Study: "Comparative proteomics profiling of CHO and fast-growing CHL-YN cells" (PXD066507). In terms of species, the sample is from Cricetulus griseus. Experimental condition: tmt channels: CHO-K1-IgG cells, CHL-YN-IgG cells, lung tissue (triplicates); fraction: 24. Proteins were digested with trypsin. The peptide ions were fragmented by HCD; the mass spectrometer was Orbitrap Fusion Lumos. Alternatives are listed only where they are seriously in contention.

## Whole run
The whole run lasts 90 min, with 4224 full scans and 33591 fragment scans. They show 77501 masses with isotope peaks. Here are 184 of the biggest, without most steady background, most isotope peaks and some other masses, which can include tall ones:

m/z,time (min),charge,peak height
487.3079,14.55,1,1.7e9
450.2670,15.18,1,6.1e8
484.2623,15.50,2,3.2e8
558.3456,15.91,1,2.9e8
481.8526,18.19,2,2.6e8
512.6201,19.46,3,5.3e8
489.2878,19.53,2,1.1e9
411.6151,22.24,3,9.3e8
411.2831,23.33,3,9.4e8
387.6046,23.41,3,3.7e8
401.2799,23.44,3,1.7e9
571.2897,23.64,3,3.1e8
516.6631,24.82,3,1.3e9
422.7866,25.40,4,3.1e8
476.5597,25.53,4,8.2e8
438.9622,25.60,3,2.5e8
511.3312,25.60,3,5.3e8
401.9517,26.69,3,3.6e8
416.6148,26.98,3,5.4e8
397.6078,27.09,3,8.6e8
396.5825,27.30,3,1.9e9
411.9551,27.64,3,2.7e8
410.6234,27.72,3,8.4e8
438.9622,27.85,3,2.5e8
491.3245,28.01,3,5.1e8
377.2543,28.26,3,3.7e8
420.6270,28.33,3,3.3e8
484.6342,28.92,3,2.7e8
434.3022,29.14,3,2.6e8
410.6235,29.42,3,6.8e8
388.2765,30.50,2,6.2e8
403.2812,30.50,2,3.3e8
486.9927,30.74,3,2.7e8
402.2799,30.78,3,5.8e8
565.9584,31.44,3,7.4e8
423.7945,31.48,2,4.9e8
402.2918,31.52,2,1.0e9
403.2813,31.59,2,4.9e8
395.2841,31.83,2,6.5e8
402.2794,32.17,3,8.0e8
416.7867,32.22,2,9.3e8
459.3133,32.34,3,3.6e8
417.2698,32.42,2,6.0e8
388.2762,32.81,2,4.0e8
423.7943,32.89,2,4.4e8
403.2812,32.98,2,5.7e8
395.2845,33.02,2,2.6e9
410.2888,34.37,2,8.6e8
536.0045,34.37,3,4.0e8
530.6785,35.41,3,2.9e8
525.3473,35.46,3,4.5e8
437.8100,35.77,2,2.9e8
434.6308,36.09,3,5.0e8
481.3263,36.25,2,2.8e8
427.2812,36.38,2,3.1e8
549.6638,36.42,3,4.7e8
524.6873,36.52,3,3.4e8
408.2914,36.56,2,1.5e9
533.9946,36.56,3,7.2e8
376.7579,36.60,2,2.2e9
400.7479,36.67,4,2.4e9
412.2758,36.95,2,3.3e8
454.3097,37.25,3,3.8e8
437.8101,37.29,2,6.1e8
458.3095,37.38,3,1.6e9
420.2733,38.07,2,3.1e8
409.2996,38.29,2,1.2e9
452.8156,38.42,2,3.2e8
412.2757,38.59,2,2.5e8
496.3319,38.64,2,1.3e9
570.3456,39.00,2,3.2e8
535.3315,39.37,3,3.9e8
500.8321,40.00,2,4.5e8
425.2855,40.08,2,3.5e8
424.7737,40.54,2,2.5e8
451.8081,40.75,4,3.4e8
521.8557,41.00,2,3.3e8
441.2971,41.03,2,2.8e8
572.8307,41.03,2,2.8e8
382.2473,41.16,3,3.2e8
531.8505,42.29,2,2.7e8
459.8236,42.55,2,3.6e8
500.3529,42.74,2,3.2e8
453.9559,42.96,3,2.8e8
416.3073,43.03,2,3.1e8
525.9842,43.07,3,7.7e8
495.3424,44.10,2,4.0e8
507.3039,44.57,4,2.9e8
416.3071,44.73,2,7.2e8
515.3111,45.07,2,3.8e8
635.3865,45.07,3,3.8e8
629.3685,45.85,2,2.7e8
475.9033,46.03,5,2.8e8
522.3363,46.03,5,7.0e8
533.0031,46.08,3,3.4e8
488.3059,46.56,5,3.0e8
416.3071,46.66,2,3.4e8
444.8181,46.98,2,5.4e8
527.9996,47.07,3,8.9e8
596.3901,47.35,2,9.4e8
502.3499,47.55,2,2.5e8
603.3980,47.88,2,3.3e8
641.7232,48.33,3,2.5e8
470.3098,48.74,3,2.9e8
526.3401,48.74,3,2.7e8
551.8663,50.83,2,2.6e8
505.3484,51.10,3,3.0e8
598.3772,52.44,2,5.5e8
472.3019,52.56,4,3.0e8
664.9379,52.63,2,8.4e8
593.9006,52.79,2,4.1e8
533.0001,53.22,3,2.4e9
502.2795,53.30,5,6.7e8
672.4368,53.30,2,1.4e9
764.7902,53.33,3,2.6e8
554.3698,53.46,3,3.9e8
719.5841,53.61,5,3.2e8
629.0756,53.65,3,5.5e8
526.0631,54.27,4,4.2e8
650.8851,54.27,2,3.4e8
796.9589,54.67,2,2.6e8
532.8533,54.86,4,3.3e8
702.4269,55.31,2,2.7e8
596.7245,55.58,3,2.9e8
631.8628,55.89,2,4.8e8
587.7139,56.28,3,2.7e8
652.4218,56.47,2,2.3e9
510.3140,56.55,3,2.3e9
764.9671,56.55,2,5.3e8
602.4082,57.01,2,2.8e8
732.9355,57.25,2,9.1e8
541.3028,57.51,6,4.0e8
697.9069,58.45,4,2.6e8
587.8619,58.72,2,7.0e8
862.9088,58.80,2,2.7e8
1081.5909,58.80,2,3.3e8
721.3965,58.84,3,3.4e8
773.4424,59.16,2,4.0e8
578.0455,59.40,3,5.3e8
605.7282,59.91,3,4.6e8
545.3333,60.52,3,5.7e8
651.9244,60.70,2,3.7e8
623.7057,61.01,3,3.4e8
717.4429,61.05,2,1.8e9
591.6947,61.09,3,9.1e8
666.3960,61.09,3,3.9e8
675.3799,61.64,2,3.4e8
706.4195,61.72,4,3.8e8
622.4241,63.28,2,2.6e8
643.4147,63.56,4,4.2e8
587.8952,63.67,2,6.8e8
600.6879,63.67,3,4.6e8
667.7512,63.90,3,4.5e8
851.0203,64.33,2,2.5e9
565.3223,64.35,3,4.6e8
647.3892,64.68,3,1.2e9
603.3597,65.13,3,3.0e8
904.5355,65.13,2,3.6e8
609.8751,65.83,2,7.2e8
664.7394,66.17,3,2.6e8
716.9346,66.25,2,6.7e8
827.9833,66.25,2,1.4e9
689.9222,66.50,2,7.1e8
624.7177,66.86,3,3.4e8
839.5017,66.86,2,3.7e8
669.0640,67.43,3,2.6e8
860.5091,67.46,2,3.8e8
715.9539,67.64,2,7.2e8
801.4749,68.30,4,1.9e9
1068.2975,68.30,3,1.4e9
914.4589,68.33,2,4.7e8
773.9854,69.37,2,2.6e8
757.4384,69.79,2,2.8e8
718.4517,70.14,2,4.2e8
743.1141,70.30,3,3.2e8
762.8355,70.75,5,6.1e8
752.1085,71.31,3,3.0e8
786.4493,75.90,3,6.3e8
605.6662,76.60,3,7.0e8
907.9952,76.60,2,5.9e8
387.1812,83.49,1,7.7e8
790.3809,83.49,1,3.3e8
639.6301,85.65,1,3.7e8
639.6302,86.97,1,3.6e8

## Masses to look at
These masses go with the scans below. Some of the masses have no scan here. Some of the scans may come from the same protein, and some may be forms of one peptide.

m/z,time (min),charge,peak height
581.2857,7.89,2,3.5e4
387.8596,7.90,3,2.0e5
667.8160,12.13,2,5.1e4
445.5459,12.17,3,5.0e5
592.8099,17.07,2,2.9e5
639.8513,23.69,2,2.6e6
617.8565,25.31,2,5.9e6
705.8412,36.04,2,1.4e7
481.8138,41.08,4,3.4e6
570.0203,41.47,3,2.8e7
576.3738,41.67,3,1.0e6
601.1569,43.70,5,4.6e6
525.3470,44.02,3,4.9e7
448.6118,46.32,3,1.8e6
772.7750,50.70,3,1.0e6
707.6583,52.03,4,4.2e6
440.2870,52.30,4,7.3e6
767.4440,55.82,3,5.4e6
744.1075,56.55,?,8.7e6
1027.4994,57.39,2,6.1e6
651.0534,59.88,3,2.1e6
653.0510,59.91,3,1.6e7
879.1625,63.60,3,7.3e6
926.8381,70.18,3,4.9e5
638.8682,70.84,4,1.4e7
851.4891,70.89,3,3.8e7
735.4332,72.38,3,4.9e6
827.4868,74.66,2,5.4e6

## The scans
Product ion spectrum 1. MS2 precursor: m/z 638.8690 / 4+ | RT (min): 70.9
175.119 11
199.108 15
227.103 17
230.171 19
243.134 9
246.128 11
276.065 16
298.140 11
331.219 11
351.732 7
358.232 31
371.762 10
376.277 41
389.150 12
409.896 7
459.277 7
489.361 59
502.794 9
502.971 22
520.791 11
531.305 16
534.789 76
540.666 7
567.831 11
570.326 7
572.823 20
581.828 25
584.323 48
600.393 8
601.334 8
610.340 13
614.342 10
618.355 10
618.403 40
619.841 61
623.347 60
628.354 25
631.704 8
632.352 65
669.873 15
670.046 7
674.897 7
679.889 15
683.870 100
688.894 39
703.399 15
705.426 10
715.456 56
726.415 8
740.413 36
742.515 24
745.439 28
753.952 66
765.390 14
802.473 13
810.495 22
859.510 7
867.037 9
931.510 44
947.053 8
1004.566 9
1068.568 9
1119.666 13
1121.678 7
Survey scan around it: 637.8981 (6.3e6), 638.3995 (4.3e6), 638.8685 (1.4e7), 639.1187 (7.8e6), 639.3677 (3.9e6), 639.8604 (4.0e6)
Peak annotations: 199.108 = int PE-CO, 227.103 = int PE, 230.171 = tag ion, 243.134 = int EL, 331.219 = b1, 358.232 = y4(2+), 376.277 = y1, 489.361 = y2, 534.789 = b7(2+), 584.323 = b8(2+), 600.393 = y3-H2O, 618.403 = y3, 619.841 = b9(2+), 683.870 = b10(2+), 703.399 = b4, 715.456 = y4, 740.413 = b11(2+), 802.473 = b5, 859.510 = y6, 931.510 = b6, 1068.568 = b7
Ranked matches:
1) (tmt)-TPFQVEHVAQLLTGSPELK(tmt) - 0.99
Protein: m7GpppX diphosphatase (Dcps, G3HFJ1)

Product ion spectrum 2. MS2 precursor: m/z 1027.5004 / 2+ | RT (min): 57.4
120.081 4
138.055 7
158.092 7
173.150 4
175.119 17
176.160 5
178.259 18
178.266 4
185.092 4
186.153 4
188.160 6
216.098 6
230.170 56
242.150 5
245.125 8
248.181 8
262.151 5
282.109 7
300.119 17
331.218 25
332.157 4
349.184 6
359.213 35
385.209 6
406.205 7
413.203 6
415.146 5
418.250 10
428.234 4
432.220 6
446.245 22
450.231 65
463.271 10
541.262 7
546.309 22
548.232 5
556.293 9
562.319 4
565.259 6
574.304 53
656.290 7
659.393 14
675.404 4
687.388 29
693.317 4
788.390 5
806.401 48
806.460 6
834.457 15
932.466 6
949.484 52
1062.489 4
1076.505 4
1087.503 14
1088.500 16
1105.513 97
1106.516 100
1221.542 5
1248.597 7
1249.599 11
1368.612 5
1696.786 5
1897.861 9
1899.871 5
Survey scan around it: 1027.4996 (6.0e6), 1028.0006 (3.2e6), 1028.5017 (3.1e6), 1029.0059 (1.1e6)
Peak annotations: 120.081 = F immonium, 158.092 = y1-NH3, 175.119 = y1, 185.092 = int PS, 216.098 = int SQ, 230.170 = tag ion, 242.150 = int QL, 245.125 = y2-NH3, 262.151 = y2, 282.109 = int DPS-H2O, 300.119 = int DPS, 331.218 = a1, 332.157 = y3-NH3, 349.184 = y3, 359.213 = b1, 413.203 = int PSDL, 415.146 = int DPSD, 418.250 = a2, 428.234 = b2-H2O, 432.220 = y4-H2O, 446.245 = b2, 450.231 = y4, 541.262 = int PSDLQ, 546.309 = a3, 548.232 = y5-NH3, 556.293 = b3-H2O, 565.259 = y5, 574.304 = b3, 656.290 = int PSDLQD, 659.393 = a4, 687.388 = b4, 693.317 = y6, 788.390 = y7-H2O, 806.401 = y7, 806.460 = a5, 834.457 = b5, 949.484 = b6, 1087.503 = y10-H2O, 1088.500 = y10-H2O iso1, 1105.513 = y10, 1106.516 = y10 iso1, 1248.597 = b9
Ranked matches:
1) (tmt)-ESQLFDPSDLQDTSSR - 0.99
Protein: LIM and calponin-likey domains-containing protein 1 (I79_020299, G3I9P5)

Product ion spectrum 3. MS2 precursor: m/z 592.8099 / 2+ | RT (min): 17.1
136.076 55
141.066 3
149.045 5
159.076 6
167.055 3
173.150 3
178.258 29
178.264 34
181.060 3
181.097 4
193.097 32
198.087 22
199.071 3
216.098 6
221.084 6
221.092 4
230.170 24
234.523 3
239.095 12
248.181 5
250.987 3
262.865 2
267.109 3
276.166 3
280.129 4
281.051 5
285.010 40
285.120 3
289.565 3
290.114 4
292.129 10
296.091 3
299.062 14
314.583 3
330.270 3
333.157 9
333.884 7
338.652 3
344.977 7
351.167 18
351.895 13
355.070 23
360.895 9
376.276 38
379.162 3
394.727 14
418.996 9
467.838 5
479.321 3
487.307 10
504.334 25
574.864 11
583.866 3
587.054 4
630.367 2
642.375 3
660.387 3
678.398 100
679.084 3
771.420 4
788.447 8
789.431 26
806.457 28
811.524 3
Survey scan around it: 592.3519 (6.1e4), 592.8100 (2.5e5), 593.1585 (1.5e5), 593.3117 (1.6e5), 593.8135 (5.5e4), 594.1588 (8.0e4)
Peak annotations: 136.076 = Y immonium, 141.066 = b2-H2O, 159.076 = b2, 193.097 = int GY-CO, 198.087 = b3-H2O, 216.098 = b3, 221.092 = int GY, 230.170 = tag ion, 292.129 = int YQ, 351.167 = a4, 376.276 = y1, 379.162 = b4, 394.727 = y5-H2O(2+), 487.307 = y2-NH3, 504.334 = y2, 660.387 = y4-H2O, 678.398 = y4, 788.447 = y5-H2O, 789.431 = y5-NH3, 806.457 = y5
Ranked matches:
1) ASGYQSSQK(tmt) - 0.99
Protein: Heparin binding growth factor (Hdgf, A0A8C2LZG3)

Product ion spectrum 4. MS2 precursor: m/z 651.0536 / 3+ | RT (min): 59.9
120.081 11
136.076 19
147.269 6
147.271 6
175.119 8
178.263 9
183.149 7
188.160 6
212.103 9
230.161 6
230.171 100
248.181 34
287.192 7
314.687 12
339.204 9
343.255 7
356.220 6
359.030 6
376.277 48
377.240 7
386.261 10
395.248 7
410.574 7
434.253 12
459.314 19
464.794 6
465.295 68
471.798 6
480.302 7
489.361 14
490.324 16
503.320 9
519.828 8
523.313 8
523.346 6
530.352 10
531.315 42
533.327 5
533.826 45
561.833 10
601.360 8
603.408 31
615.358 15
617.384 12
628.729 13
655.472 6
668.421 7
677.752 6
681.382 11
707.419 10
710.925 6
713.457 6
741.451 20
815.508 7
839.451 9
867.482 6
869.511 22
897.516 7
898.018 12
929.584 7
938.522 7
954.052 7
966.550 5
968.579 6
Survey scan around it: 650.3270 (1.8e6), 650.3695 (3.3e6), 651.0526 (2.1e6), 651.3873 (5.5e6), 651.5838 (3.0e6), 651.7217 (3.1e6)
Peak annotations: no ion series assigned
Ranked matches: no peptide assigned

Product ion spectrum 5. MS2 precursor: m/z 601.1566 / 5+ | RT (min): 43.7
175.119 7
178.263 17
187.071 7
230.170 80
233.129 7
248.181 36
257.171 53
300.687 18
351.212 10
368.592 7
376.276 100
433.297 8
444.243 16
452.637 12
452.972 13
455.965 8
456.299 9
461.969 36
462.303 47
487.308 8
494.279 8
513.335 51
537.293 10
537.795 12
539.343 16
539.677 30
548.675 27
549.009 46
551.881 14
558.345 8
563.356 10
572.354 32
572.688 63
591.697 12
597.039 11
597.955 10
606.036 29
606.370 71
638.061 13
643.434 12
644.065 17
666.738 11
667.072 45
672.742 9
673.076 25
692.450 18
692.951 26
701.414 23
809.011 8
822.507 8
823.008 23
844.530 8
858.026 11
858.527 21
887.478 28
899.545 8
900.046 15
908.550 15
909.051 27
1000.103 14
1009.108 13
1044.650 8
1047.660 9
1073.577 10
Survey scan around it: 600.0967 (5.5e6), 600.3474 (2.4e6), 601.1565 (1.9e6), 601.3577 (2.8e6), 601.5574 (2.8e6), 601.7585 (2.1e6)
Peak annotations: 187.071 = int GE, 230.170 = tag ion, 257.171 = y2(2+), 300.687 = y3(2+), 351.212 = y4(2+), 376.276 = y1, 444.243 = y6(2+), 461.969 = b7(3+), 462.303 = b7(3+) iso1, 513.335 = y2, 537.293 = y8(2+), 537.795 = y8(2+) iso1, 548.675 = b9(3+), 549.009 = b9(3+) iso1, 551.881 = b4(2+), 572.354 = b10(3+), 572.688 = b10(3+) iso1, 606.036 = b11(3+), 672.742 = b13(3+), 692.450 = b7(2+), 692.951 = b7(2+) iso1, 701.414 = y4, 822.507 = b9(2+), 858.026 = b10(2+), 858.527 = b10(2+) iso1, 887.478 = y6, 899.545 = b11-H2O(2+), 900.046 = b11-H2O(2+) iso1, 908.550 = b11(2+), 909.051 = b11(2+) iso1, 1000.103 = b13-NH3(2+), 1073.577 = y8
Ranked matches:
1) (tmt)-K(tmt)GTK(tmt)PPSPYATLSVGETSHK(tmt) - 0.99
Protein: Extended synaptotagmin-1 (Esyt1, A0A8C2MCB3)

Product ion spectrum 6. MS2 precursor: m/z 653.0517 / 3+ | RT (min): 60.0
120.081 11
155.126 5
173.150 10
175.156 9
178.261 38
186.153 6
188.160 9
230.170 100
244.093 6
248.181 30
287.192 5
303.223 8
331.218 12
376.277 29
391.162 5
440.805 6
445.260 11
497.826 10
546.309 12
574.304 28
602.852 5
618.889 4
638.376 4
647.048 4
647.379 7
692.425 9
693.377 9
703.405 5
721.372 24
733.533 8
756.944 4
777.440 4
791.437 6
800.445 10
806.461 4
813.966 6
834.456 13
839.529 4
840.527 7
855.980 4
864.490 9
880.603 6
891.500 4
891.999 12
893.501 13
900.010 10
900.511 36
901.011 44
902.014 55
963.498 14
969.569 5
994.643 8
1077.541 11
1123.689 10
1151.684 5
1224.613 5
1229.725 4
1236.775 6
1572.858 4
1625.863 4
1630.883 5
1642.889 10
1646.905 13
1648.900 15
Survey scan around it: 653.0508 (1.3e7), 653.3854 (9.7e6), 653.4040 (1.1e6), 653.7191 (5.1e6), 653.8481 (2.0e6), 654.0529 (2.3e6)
Peak annotations: 120.081 = F immonium, 230.170 = tag ion, 303.223 = a1, 331.218 = b1, 376.277 = y1, 391.162 = int NEF, 440.805 = y3(2+), 445.260 = b2, 497.826 = y4(2+), 546.309 = a3, 574.304 = b3, 618.889 = y6(2+), 647.048 = prec-H2O(3+), 647.379 = prec-NH3(3+), 692.425 = y7(2+), 693.377 = a4, 721.372 = b4, 733.533 = y2, 756.944 = y8(2+), 791.437 = b9(2+), 806.461 = a5, 813.966 = y9(2+), 834.456 = b5, 880.603 = y3, 963.498 = b6, 994.643 = y4, 1077.541 = b7, 1123.689 = y5, 1224.613 = b8, 1236.775 = y6
Ranked matches:
1) (tmt)-TNEFLENFK(tmt)K(tmt) - 0.99
Protein: Nipsnap homolog 3B (LOC100760938, A0A8C2MY18)

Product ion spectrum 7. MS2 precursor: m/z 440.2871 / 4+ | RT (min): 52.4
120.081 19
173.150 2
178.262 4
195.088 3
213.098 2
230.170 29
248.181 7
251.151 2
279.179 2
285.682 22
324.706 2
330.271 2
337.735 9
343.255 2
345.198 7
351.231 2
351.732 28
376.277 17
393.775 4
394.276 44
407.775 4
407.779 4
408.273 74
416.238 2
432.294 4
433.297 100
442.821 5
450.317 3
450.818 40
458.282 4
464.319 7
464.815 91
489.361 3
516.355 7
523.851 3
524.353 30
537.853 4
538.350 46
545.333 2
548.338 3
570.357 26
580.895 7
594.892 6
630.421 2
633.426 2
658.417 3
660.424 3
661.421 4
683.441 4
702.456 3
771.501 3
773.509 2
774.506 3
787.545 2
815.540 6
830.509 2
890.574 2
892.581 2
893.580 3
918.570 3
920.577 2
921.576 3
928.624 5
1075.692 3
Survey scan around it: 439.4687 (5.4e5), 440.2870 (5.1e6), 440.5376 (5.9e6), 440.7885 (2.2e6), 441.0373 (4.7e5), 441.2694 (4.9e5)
Peak annotations: 120.081 = F immonium, 195.088 = int HG, 230.170 = tag ion, 251.151 = int LH, 285.682 = y3(2+), 345.198 = b1, 351.732 = b2(2+), 376.277 = y1, 408.273 = b3(2+), 433.297 = y2, 464.815 = b4(2+), 538.350 = b5(2+), 570.357 = y3, 594.892 = b6(2+), 683.441 = y4, 702.456 = b2, 787.545 = a3, 815.540 = b3, 830.509 = y5, 928.624 = b4, 1075.692 = b5
Ranked matches:
1) (tmt)-DK(tmt)IIFLHGK(tmt) - 0.99
Protein: m7GpppX diphosphatase (Dcps, G3HFJ1)

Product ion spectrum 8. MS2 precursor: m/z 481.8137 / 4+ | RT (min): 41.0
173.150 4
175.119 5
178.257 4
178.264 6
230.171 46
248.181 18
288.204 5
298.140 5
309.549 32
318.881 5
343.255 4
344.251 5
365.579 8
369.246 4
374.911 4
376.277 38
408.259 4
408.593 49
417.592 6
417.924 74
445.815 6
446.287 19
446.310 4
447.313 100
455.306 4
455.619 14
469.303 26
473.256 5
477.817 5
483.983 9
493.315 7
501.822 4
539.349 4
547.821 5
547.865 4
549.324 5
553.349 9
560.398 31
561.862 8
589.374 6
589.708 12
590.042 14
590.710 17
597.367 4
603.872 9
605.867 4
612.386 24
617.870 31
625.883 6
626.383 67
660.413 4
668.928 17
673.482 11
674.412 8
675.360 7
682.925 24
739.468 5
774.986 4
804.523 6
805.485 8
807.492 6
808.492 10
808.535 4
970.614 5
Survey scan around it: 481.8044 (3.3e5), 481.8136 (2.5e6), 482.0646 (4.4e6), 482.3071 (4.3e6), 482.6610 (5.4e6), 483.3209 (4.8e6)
Peak annotations: 230.171 = tag ion, 298.140 = int PAE, 318.881 = b4(3+), 374.911 = b6(3+), 376.277 = y1, 417.924 = b7(3+), 447.313 = y2, 455.619 = b8(3+), 469.303 = b4-NH3(2+), 477.817 = b4(2+), 493.315 = b9(3+), 553.349 = b6-NH3(2+), 560.398 = y3, 561.862 = b6(2+), 597.367 = b3, 617.870 = b7-NH3(2+), 626.383 = b7(2+), 673.482 = y4, 674.412 = b8-NH3(2+), 682.925 = b8(2+), 739.468 = b9(2+), 774.986 = b10(2+), 970.614 = y7
Ranked matches:
1) (tmt)-RPNK(tmt)PAELIAK(tmt) - 0.99
Protein: Cullin-4B (A0A8C2LCL8)

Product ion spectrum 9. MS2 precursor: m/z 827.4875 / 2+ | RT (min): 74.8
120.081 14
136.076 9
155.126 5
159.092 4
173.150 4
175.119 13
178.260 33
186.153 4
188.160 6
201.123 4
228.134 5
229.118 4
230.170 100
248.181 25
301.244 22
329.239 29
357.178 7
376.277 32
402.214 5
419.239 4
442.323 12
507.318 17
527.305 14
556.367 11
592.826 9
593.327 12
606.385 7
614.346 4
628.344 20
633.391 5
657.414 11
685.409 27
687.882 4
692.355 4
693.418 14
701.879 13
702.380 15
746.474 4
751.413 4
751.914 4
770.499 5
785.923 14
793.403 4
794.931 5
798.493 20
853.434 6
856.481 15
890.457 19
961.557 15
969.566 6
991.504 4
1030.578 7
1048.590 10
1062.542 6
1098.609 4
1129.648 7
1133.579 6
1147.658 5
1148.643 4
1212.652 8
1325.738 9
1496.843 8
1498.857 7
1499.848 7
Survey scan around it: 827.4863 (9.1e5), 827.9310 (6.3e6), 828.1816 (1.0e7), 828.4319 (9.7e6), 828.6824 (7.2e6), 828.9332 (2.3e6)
Peak annotations: 136.076 = Y immonium, 230.170 = tag ion, 301.244 = a1, 329.239 = b1, 357.178 = int LNE, 376.277 = y1, 442.323 = b2, 507.318 = y2, 556.367 = b3, 606.385 = y3, 657.414 = a4, 685.409 = b4, 693.418 = y4, 770.499 = a5, 798.493 = b5, 856.481 = y5, 961.557 = b6, 969.566 = y6, 1030.578 = b7-H2O, 1048.590 = b7, 1098.609 = y7, 1129.648 = b8-H2O, 1147.658 = b8, 1212.652 = y8, 1325.738 = y9
Ranked matches:
1) (tmt)-VLNELYSVMK(tmt) - 0.99
Protein: SLIT-ROBO Rho GTPase-activating protein 2 (Srgap2, A0A9J7G1F6)

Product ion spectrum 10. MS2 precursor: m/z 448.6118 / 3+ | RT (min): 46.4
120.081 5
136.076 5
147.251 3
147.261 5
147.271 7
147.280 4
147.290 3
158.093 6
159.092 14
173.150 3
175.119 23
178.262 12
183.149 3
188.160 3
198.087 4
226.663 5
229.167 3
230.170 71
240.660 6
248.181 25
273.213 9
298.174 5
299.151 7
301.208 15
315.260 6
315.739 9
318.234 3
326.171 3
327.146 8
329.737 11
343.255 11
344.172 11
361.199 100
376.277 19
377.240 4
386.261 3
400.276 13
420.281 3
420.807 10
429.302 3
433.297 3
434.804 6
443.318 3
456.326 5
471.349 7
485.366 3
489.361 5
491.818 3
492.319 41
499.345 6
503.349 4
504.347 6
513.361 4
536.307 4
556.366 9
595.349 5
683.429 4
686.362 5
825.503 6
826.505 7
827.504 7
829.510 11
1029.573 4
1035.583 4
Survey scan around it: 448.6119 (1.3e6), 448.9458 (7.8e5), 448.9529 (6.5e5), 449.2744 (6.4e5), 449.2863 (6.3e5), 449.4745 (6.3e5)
Peak annotations: 158.093 = y1-NH3, 159.092 = W immonium, 175.119 = y1, 230.170 = tag ion, 273.213 = a1, 301.208 = b1, 326.171 = int PLD, 329.737 = b2(2+), 344.172 = y2-NH3, 361.199 = y2, 434.804 = b4(2+), 492.319 = b5(2+), 683.429 = int K(tmt)PLD, 686.362 = y5
Ranked matches:
1) (tmt)-AK(tmt)PLDWR - 0.95
Protein: tRNA-splicing endonuclease subunit Sen34 (Tsen34, A0A061HYN7)

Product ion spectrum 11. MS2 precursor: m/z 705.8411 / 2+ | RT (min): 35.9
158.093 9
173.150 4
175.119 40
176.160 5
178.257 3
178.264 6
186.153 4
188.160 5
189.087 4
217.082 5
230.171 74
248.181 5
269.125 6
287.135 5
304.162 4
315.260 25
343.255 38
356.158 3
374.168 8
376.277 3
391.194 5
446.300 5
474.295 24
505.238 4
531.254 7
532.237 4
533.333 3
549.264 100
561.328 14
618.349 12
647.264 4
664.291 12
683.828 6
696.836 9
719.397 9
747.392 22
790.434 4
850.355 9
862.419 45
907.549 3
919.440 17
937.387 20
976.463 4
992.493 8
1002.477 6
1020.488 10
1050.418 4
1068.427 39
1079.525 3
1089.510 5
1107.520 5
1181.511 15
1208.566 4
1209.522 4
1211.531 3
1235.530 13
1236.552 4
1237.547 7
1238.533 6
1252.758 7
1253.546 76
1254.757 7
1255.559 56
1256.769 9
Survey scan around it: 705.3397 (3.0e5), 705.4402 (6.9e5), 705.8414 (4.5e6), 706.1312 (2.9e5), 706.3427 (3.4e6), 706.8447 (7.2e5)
Peak annotations: 158.093 = y1-NH3, 175.119 = y1, 189.087 = int TS, 217.082 = int SE, 230.171 = tag ion, 287.135 = y2-NH3, 304.162 = y2, 315.260 = a1, 343.255 = b1, 374.168 = y3-NH3, 391.194 = y3, 446.300 = a2, 474.295 = b2, 531.254 = y5-H2O, 532.237 = y5-NH3, 533.333 = a3, 549.264 = y5, 561.328 = b3, 618.349 = b4, 647.264 = y6-NH3, 664.291 = y6, 696.836 = prec-H2O(2+), 719.397 = a5, 747.392 = b5, 850.355 = y8, 862.419 = b6, 919.440 = b7, 937.387 = y9, 992.493 = a8, 1002.477 = b8-H2O, 1020.488 = b8, 1050.418 = y10-H2O, 1068.427 = y10, 1079.525 = a9, 1089.510 = b9-H2O, 1107.520 = b9, 1208.566 = a10, 1236.552 = b10
Ranked matches:
1) (tmt)-LMSGEDGTSER - 0.99
Protein: LIM and calponin-likey domains-containing protein 1 (I79_020299, G3I9P5)

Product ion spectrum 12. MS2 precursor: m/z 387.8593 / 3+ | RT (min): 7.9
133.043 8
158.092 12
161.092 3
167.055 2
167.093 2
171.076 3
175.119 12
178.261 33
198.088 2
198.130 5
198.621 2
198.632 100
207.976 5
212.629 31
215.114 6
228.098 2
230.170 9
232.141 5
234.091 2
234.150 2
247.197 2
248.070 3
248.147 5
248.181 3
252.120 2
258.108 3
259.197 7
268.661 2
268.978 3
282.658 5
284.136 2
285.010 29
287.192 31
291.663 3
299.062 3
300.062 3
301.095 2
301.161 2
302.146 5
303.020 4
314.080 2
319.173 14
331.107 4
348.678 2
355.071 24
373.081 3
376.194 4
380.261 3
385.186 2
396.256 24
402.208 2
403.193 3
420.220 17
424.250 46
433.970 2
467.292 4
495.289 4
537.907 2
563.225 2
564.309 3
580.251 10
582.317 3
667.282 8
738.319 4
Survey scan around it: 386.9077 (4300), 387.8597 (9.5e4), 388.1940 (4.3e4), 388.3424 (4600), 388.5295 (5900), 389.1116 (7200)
Peak annotations: 133.043 = C(cam) immonium, 158.092 = y1-NH3, 175.119 = y1, 212.629 = b2(2+), 215.114 = y2-NH3, 230.170 = tag ion, 232.141 = y2, 248.070 = int SC(cam), 248.147 = b3(2+), 259.197 = a1, 282.658 = b4-H2O(2+), 287.192 = b1, 291.663 = b4(2+), 301.161 = y3-H2O, 302.146 = y3-NH3, 319.173 = y3, 396.256 = a2, 402.208 = y4-H2O, 403.193 = y4-NH3, 420.220 = y4, 424.250 = b2, 467.292 = a3, 495.289 = b3, 563.225 = y5-NH3, 564.309 = b4-H2O, 580.251 = y5, 582.317 = b4, 667.282 = y6, 738.319 = y7
Ranked matches:
1) (tmt)-GHASC(cam)TSGR - 0.99
Protein: Scaffold attachment factor B2 isoform X1 (Safb2, A0A9J7H1T5)

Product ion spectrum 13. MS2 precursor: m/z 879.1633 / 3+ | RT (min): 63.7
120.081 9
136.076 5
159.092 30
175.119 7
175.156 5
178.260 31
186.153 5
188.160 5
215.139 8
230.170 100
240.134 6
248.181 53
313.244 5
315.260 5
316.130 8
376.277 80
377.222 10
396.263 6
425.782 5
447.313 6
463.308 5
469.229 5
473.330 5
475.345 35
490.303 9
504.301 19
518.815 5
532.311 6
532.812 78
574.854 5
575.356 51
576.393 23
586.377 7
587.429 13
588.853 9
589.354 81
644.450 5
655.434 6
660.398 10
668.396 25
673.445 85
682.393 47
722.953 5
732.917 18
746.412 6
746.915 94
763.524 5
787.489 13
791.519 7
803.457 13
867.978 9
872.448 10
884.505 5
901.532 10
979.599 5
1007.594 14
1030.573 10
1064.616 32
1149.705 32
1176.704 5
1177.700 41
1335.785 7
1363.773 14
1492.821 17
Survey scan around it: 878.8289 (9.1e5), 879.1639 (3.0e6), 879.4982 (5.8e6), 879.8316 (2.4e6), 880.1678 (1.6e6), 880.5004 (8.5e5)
Peak annotations: 120.081 = F immonium, 159.092 = W immonium, 230.170 = tag ion, 316.130 = int WE, 376.277 = y1, 396.263 = b3(2+), 475.345 = y2, 504.301 = b5(2+), 532.812 = b6(2+), 576.393 = y3, 587.429 = b1, 589.354 = b7(2+), 644.450 = b2, 655.434 = y4-H2O, 673.445 = y4, 682.393 = b8(2+), 746.915 = b9(2+), 763.524 = a3, 787.489 = y5, 791.519 = b3, 803.457 = b10(2+), 867.978 = b11(2+), 884.505 = y6-NH3, 901.532 = y6, 979.599 = a5, 1007.594 = b5, 1030.573 = y7, 1064.616 = b6, 1149.705 = a7, 1177.700 = b7, 1335.785 = a8, 1363.773 = b8, 1492.821 = b9
Ranked matches:
1) (tmt)-K(tmt)GFSEGLWEIENNPTVK(tmt) - 0.99
Protein: Heparin binding growth factor (Hdgf, A0A8C2LZG3)

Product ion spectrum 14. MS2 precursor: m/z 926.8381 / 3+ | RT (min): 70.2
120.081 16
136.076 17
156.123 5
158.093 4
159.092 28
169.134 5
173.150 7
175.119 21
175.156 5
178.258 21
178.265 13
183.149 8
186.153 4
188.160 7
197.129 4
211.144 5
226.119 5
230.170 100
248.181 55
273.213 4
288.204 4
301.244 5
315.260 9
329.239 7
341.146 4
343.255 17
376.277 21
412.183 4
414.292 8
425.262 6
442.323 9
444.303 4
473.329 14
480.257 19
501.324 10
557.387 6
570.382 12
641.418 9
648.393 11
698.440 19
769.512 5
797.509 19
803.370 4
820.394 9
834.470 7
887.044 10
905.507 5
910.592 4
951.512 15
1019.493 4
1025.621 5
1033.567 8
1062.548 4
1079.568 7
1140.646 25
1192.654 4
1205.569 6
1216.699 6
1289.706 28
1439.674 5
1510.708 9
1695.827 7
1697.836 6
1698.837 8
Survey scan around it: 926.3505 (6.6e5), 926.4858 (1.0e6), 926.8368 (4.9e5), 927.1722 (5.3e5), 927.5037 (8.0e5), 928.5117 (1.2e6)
Peak annotations: 136.076 = Y immonium, 158.093 = y1-NH3, 159.092 = W immonium, 175.119 = y1, 230.170 = tag ion, 288.204 = y2, 301.244 = a1, 329.239 = b1, 425.262 = y3, 442.323 = b2, 570.382 = b3, 641.418 = b4, 698.440 = b5, 769.512 = a6, 797.509 = b6, 910.592 = b7, 951.512 = y9, 1025.621 = b8, 1062.548 = y10-NH3, 1079.568 = y10, 1140.646 = b9, 1192.654 = y11, 1289.706 = y12
Ranked matches:
1) (tmt)-VLQAGVLDDWYPLQGGQGQVHLR - 0.99
Protein: Extended synaptotagmin-1 (Esyt1, A0A8C2MCB3)

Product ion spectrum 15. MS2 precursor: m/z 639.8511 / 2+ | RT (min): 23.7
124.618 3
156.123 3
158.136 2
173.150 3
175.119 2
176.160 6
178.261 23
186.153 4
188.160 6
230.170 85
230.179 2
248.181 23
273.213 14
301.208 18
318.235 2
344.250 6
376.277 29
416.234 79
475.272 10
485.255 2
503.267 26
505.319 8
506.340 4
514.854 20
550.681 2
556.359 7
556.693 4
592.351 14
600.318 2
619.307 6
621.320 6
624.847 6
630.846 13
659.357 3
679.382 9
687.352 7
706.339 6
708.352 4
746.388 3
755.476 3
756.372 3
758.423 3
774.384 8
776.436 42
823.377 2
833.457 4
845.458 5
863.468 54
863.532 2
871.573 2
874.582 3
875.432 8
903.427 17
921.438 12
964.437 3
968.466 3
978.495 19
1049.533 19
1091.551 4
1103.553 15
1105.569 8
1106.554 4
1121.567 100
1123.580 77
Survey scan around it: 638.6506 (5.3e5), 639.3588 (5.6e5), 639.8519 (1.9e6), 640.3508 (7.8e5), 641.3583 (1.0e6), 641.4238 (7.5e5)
Peak annotations: 230.170 = tag ion, 273.213 = a1, 301.208 = b1, 376.277 = y1, 416.234 = b2, 475.272 = a3, 485.255 = b3-H2O, 503.267 = b3, 505.319 = y2, 592.351 = y3, 600.318 = b4, 630.846 = prec-H2O(2+), 659.357 = a5, 679.382 = y4, 687.352 = b5, 746.388 = a6, 756.372 = b6-H2O, 758.423 = y5-H2O, 774.384 = b6, 776.436 = y5, 845.458 = y6-H2O, 863.468 = y6, 875.432 = a7, 903.427 = b7, 978.495 = y7
Ranked matches:
1) (tmt)-ADSPSSEK(tmt) - 0.99
Protein: LIM and calponin-likey domains-containing protein 1 (I79_020299, G3I9P5)

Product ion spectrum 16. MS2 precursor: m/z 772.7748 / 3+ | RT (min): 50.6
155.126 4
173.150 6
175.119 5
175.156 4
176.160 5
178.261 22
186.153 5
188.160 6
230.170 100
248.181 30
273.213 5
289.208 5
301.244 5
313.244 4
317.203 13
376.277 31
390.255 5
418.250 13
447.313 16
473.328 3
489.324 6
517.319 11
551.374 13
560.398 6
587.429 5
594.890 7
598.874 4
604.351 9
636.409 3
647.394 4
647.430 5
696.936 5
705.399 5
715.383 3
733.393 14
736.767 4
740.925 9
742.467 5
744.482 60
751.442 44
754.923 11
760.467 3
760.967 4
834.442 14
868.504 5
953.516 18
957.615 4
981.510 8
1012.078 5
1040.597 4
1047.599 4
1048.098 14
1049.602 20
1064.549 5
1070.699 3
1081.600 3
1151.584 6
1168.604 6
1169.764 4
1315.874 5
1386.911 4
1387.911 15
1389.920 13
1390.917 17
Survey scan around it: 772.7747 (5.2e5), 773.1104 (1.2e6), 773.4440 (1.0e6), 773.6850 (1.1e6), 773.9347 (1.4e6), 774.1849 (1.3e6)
Peak annotations: 230.170 = tag ion, 289.208 = a1, 317.203 = b1, 376.277 = y1, 390.255 = a2, 418.250 = b2, 447.313 = y2, 489.324 = a3, 517.319 = b3, 551.374 = y6(2+), 560.398 = y3, 594.890 = y7(2+), 604.351 = b4, 647.430 = y4, 705.399 = a5, 715.383 = b5-H2O, 733.393 = b5, 744.482 = y5, 751.442 = prec-CH4SO(3+), 834.442 = b6, 953.516 = a7, 981.510 = b7, 1064.549 = b8-CH4SO, 1151.584 = b9-CH4SO
Ranked matches:
1) (tmt)-STVSETFM(ox)SK(tmt)PSIAK(tmt) - 0.99
Protein: SLIT-ROBO Rho GTPase-activating protein 2 (Srgap2, A0A9J7G1F6)

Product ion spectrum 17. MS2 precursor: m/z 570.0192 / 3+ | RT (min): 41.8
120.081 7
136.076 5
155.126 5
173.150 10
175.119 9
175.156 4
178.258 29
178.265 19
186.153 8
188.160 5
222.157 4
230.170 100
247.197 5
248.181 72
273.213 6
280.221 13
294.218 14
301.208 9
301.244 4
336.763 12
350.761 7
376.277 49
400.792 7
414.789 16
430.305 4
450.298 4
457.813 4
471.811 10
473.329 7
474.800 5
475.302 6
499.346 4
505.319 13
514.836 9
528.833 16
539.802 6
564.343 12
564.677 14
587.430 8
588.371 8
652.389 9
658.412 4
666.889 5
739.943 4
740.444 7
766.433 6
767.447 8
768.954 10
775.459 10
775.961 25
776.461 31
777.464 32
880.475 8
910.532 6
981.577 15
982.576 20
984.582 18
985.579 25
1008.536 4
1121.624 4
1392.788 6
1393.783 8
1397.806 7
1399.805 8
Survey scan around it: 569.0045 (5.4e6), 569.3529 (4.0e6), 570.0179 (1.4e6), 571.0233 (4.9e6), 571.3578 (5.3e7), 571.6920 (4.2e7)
Peak annotations: 120.081 = F immonium, 230.170 = tag ion, 294.218 = b1(2+), 350.761 = b2(2+), 376.277 = y1, 414.789 = b3(2+), 471.811 = b4(2+), 505.319 = y2, 528.833 = b5(2+), 564.343 = prec-NH3(3+), 564.677 = prec-NH3(3+) iso1, 587.430 = b1, 652.389 = y3, 666.889 = b7(2+), 766.433 = y4, 880.475 = y5, 1008.536 = y6, 1121.624 = y7
Ranked matches:
1) (tmt)-K(tmt)IQNNFEK(tmt) - 0.99
Protein: Glycogen debranching enzyme (Agl, A0A9J7F591)

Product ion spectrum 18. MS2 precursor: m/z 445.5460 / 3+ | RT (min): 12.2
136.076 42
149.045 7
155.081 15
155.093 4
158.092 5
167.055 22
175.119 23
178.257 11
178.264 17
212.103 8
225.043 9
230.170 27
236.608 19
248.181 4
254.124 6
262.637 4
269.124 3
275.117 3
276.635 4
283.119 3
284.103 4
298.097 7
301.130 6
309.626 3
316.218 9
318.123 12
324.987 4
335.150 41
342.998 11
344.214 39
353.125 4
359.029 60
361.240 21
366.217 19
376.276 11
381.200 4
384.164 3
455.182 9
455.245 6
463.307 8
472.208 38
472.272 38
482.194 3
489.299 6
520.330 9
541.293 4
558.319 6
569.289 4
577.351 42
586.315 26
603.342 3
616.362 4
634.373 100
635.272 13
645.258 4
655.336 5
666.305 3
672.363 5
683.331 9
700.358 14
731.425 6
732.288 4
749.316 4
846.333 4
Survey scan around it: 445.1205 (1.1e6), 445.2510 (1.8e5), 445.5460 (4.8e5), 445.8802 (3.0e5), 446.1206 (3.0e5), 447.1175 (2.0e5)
Peak annotations: 136.076 = Y immonium, 158.092 = y1-NH3, 175.119 = y1, 230.170 = tag ion, 236.608 = y3(2+), 298.097 = int HC(cam), 301.130 = int YH, 309.626 = y4-NH3(2+), 316.218 = a1, 318.123 = y2-NH3, 335.150 = y2, 344.214 = b1, 455.182 = y3-NH3, 455.245 = b2-NH3, 472.208 = y3, 472.272 = b2, 558.319 = a3, 569.289 = b3-NH3, 586.315 = b3, 635.272 = y4, 672.363 = a4, 683.331 = b4-NH3, 700.358 = b4, 732.288 = y5-NH3, 749.316 = y5, 846.333 = y6-NH3
Ranked matches:
1) (tmt)-NQNNYHC(cam)R - 0.99
Protein: Sialidase-1 (Neu1, B8Y440)

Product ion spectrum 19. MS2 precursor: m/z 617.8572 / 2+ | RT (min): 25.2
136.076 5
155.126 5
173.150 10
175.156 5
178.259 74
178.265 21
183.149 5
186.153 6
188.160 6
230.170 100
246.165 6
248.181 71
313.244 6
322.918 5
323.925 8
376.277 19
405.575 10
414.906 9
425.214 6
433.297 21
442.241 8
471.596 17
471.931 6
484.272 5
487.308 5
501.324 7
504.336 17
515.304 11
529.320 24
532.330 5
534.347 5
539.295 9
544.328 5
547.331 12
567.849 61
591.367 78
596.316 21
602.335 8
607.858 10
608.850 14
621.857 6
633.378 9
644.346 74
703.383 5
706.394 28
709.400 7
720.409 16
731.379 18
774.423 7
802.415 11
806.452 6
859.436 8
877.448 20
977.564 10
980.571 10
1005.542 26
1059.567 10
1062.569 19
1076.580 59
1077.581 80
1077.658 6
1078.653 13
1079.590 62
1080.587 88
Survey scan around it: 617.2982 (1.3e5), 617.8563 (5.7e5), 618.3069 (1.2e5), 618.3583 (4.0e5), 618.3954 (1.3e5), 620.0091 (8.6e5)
Peak annotations: 230.170 = tag ion, 376.277 = y1, 487.308 = a3, 504.336 = y2, 515.304 = b3, 591.367 = y3, 608.850 = prec-H2O(2+), 644.346 = b4, 703.383 = y4-NH3, 720.409 = y4, 731.379 = b5, 859.436 = b6
Ranked matches:
1) (tmt)-DAVESQK(tmt) - 0.35
Protein: LIM and calponin-likey domains-containing protein 1 (I79_020299, G3I9P5), if the peptide is right

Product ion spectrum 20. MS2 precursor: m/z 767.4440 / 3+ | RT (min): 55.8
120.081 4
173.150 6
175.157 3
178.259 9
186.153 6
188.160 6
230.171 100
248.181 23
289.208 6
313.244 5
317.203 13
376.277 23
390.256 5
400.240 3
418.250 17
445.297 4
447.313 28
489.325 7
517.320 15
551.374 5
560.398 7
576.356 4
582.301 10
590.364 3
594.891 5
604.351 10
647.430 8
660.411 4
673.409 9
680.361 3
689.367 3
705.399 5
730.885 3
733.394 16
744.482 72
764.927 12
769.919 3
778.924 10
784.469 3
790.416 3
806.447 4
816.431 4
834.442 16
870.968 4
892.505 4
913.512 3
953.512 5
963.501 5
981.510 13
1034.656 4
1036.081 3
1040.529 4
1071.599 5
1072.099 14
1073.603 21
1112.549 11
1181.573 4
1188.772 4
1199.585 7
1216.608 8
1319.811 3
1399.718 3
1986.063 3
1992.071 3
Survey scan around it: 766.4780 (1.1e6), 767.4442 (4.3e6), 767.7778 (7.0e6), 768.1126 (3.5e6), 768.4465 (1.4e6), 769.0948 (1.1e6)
Relative to scan 16, this peptide measures about 15.99 Da lighter. Shared peaks include that scan's b7, y1, y2, y3, y4, y5, y6(2+) and y7(2+).
Peak annotations: 120.081 = F immonium, 230.171 = tag ion, 289.208 = a1, 317.203 = b1, 376.277 = y1, 390.256 = a2, 400.240 = b2-H2O, 418.250 = b2, 445.297 = int SK(tmt), 447.313 = y2, 489.325 = a3, 517.320 = b3, 551.374 = y6(2+), 560.398 = y3, 576.356 = a4, 594.891 = y7(2+), 604.351 = b4, 647.430 = y4, 660.411 = y8(2+), 705.399 = a5, 733.394 = b5, 744.482 = y5, 769.919 = b10-H2O(2+), 778.924 = b10(2+), 784.469 = y10(2+), 806.447 = a6, 816.431 = b6-H2O, 834.442 = b6, 870.968 = b12(2+), 892.505 = y12(2+), 953.512 = a7, 963.501 = b7-H2O, 981.510 = b7, 1112.549 = b8, 1181.573 = b9-H2O, 1188.772 = y7, 1199.585 = b9, 1319.811 = y8
Ranked matches:
1) (tmt)-STVSETFMSK(tmt)PSIAK(tmt) - 0.99
Protein: SLIT-ROBO Rho GTPase-activating protein 2 (Srgap2, A0A9J7G1F6)

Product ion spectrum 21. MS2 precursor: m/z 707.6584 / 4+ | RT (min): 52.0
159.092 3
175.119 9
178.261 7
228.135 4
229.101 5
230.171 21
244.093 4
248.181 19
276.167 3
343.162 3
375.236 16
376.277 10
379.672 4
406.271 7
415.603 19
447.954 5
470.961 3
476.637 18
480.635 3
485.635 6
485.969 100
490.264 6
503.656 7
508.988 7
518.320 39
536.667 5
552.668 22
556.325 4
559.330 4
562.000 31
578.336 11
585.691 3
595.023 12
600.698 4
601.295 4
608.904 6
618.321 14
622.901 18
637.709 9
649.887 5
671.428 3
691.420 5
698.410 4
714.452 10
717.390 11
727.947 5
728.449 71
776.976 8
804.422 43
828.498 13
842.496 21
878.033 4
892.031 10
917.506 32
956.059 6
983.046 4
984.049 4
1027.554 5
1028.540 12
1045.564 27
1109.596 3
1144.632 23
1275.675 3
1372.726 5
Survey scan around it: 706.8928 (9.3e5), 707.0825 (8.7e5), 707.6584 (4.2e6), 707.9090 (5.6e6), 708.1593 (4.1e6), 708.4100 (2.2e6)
Peak annotations: 175.119 = y1, 228.135 = int VQ, 229.101 = int PM, 230.171 = tag ion, 244.093 = int QD, 276.167 = y2, 343.162 = int VQD, 375.236 = y3, 415.603 = b5(3+), 447.954 = b6(3+), 485.969 = b7(3+), 490.264 = y4, 518.320 = b8(3+), 562.000 = b9(3+), 595.023 = b10(3+), 601.295 = y5-NH3, 618.321 = y5, 622.901 = b5(2+), 637.709 = b11(3+), 671.428 = b6(2+), 717.390 = y6, 728.449 = b7(2+), 776.976 = b8(2+), 804.422 = y7, 842.496 = b9(2+), 892.031 = b10(2+), 917.506 = y8, 956.059 = b11(2+), 1027.554 = y9-H2O, 1028.540 = y9-NH3, 1045.564 = y9, 1144.632 = y10, 1275.675 = y11, 1372.726 = y12
Ranked matches:
1) (tmt)-K(tmt)GNK(tmt)EPNPMVQLSVQDVTR - 0.99
Protein: Extended synaptotagmin-1 (Esyt1, A0A8C2MCB3)

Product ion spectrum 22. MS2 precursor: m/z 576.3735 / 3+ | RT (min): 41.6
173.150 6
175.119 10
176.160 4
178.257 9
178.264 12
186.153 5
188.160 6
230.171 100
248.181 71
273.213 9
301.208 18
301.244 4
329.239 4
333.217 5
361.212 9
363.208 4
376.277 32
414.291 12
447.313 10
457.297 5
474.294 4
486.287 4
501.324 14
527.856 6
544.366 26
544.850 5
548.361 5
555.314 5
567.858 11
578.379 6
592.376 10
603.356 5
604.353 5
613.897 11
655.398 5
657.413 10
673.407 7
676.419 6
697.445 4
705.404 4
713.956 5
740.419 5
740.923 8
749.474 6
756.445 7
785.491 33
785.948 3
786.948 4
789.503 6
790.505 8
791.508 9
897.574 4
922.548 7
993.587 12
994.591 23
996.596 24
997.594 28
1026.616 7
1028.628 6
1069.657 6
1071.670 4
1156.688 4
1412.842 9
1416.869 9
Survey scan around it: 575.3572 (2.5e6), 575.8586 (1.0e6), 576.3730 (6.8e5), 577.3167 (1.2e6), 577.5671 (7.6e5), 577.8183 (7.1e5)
Peak annotations: 230.171 = tag ion, 273.213 = a1, 301.208 = b1, 376.277 = y1, 414.291 = b2, 447.313 = y2, 501.324 = b3, 527.856 = b6(2+), 544.366 = y3, 592.376 = b7(2+), 613.897 = y7(2+), 655.398 = y4-H2O, 657.413 = y8(2+), 673.407 = y4, 676.419 = b9(2+), 697.445 = b5, 713.956 = y9(2+)
Ranked matches:
1) (tmt)-ALSPVK(tmt)EPAK(tmt) - 0.99
Protein: Synaptopodin isoform X2 (Synpo, A0A9J7JG81)

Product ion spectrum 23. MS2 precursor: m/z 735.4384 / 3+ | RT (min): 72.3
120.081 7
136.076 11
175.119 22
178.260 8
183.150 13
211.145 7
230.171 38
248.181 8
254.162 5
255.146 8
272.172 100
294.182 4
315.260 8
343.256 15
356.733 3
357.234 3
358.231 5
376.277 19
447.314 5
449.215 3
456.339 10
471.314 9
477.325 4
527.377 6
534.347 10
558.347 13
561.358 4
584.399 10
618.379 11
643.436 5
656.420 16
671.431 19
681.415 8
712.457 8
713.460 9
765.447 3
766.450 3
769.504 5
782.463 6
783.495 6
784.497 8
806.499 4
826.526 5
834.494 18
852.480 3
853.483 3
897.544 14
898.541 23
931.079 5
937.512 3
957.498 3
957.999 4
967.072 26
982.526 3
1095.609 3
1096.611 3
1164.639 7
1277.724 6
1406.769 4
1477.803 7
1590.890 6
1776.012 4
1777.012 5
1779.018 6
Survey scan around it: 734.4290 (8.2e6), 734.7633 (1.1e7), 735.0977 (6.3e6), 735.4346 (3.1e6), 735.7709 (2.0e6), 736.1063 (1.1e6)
Peak annotations: 175.119 = y1, 230.171 = tag ion, 254.162 = y2-H2O, 255.146 = y2-NH3, 272.172 = y2, 315.260 = a1, 343.256 = b1, 456.339 = b2, 527.377 = b3, 656.420 = b4, 769.504 = b5, 826.526 = b6, 967.072 = b17(2+)
Ranked matches:
1) (tmt)-LLAEIGAVTLVSAPRPDPR - 0.99
Protein: tRNA-splicing endonuclease subunit Sen34 (Tsen34, A0A061HYN7)
Looks chimeric with: (tmt)-QLLQANPILESFGNAK(tmt) [z=3] - 376.277 = y1, 447.314 = y2, 471.314 = b2, 561.358 = y3, 584.399 = b3, 618.379 = y4, 712.457 = b4, 765.447 = y5, 783.495 = b5, 852.480 = y6, 897.544 = b6

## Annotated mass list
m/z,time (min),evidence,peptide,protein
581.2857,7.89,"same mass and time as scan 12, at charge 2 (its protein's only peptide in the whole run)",(tmt)-GHASC(cam)TSGR,Safb2 (rests on one peptide)
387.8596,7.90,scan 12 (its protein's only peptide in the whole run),(tmt)-GHASC(cam)TSGR,Safb2 (rests on one peptide)
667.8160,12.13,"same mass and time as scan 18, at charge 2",(tmt)-NQNNYHC(cam)R,Neu1
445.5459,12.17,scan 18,(tmt)-NQNNYHC(cam)R,Neu1
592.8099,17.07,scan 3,ASGYQSSQK(tmt),Hdgf
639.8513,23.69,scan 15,(tmt)-ADSPSSEK(tmt),LIM and calponin-likey domains-containing protein 1 (G3I9P5)
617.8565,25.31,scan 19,(tmt)-DAVESQK(tmt) (only a guess),"LIM and calponin-likey domains-containing protein 1 (G3I9P5), if the peptide is right"
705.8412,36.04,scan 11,(tmt)-LMSGEDGTSER,LIM and calponin-likey domains-containing protein 1 (G3I9P5)
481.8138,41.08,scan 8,(tmt)-RPNK(tmt)PAELIAK(tmt),Cullin-4B (A0A8C2LCL8)
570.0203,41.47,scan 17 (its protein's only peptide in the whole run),(tmt)-K(tmt)IQNNFEK(tmt),Agl (rests on one peptide)
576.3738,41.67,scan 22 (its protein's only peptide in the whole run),(tmt)-ALSPVK(tmt)EPAK(tmt),Synpo (rests on one peptide)
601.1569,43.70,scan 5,(tmt)-K(tmt)GTK(tmt)PPSPYATLSVGETSHK(tmt),Esyt1
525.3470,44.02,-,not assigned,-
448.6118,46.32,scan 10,(tmt)-AK(tmt)PLDWR,Tsen34
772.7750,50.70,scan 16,(tmt)-STVSETFM(ox)SK(tmt)PSIAK(tmt),Srgap2
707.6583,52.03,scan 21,(tmt)-K(tmt)GNK(tmt)EPNPMVQLSVQDVTR,Esyt1
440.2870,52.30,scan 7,(tmt)-DK(tmt)IIFLHGK(tmt),Dcps
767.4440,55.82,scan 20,(tmt)-STVSETFMSK(tmt)PSIAK(tmt),Srgap2
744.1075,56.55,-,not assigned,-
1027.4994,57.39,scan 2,(tmt)-ESQLFDPSDLQDTSSR,LIM and calponin-likey domains-containing protein 1 (G3I9P5)
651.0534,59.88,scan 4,not assigned,-
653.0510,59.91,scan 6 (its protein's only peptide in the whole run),(tmt)-TNEFLENFK(tmt)K(tmt),Nipsnap homolog 3B (A0A8C2MY18) (rests on one peptide)
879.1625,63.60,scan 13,(tmt)-K(tmt)GFSEGLWEIENNPTVK(tmt),Hdgf
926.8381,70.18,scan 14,(tmt)-VLQAGVLDDWYPLQGGQGQVHLR,Esyt1
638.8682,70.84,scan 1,(tmt)-TPFQVEHVAQLLTGSPELK(tmt),Dcps
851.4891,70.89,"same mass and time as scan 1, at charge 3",(tmt)-TPFQVEHVAQLLTGSPELK(tmt),Dcps
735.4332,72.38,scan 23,(tmt)-LLAEIGAVTLVSAPRPDPR,Tsen34
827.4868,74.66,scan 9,(tmt)-VLNELYSVMK(tmt),Srgap2

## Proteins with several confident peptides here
- Scans 1 and 7: 2 peptides of m7GpppX diphosphatase (Dcps, G3HFJ1). These scans cover residues 58-66 and 86-104 of its 339 residues.
- Scans 2, 11 and 15: 3 peptides of LIM and calponin-likey domains-containing protein 1 (I79_020299, G3I9P5). These scans cover residues 40-55, 692-702 and 1046-1053 of its 1395 residues. Scan 19 may belong here too.
- Scans 3 and 13: 2 peptides of Heparin binding growth factor (Hdgf, A0A8C2LZG3). These scans cover residues 80-105 of its 237 residues.
- Scans 5, 14 and 21: 3 peptides of Extended synaptotagmin-1 (Esyt1, A0A8C2MCB3). These scans cover residues 414-436, 485-503 and 802-821 of its 1092 residues.
- Scans 9, 16 and 20: 2 peptides of SLIT-ROBO Rho GTPase-activating protein 2 (Srgap2, A0A9J7G1F6). These scans cover residues 156-165 and 424-438 of its 1071 residues.
- Scans 10 and 23: 2 peptides of tRNA-splicing endonuclease subunit Sen34 (Tsen34, A0A061HYN7). These scans cover residues 59-77 and 216-222 of its 329 residues.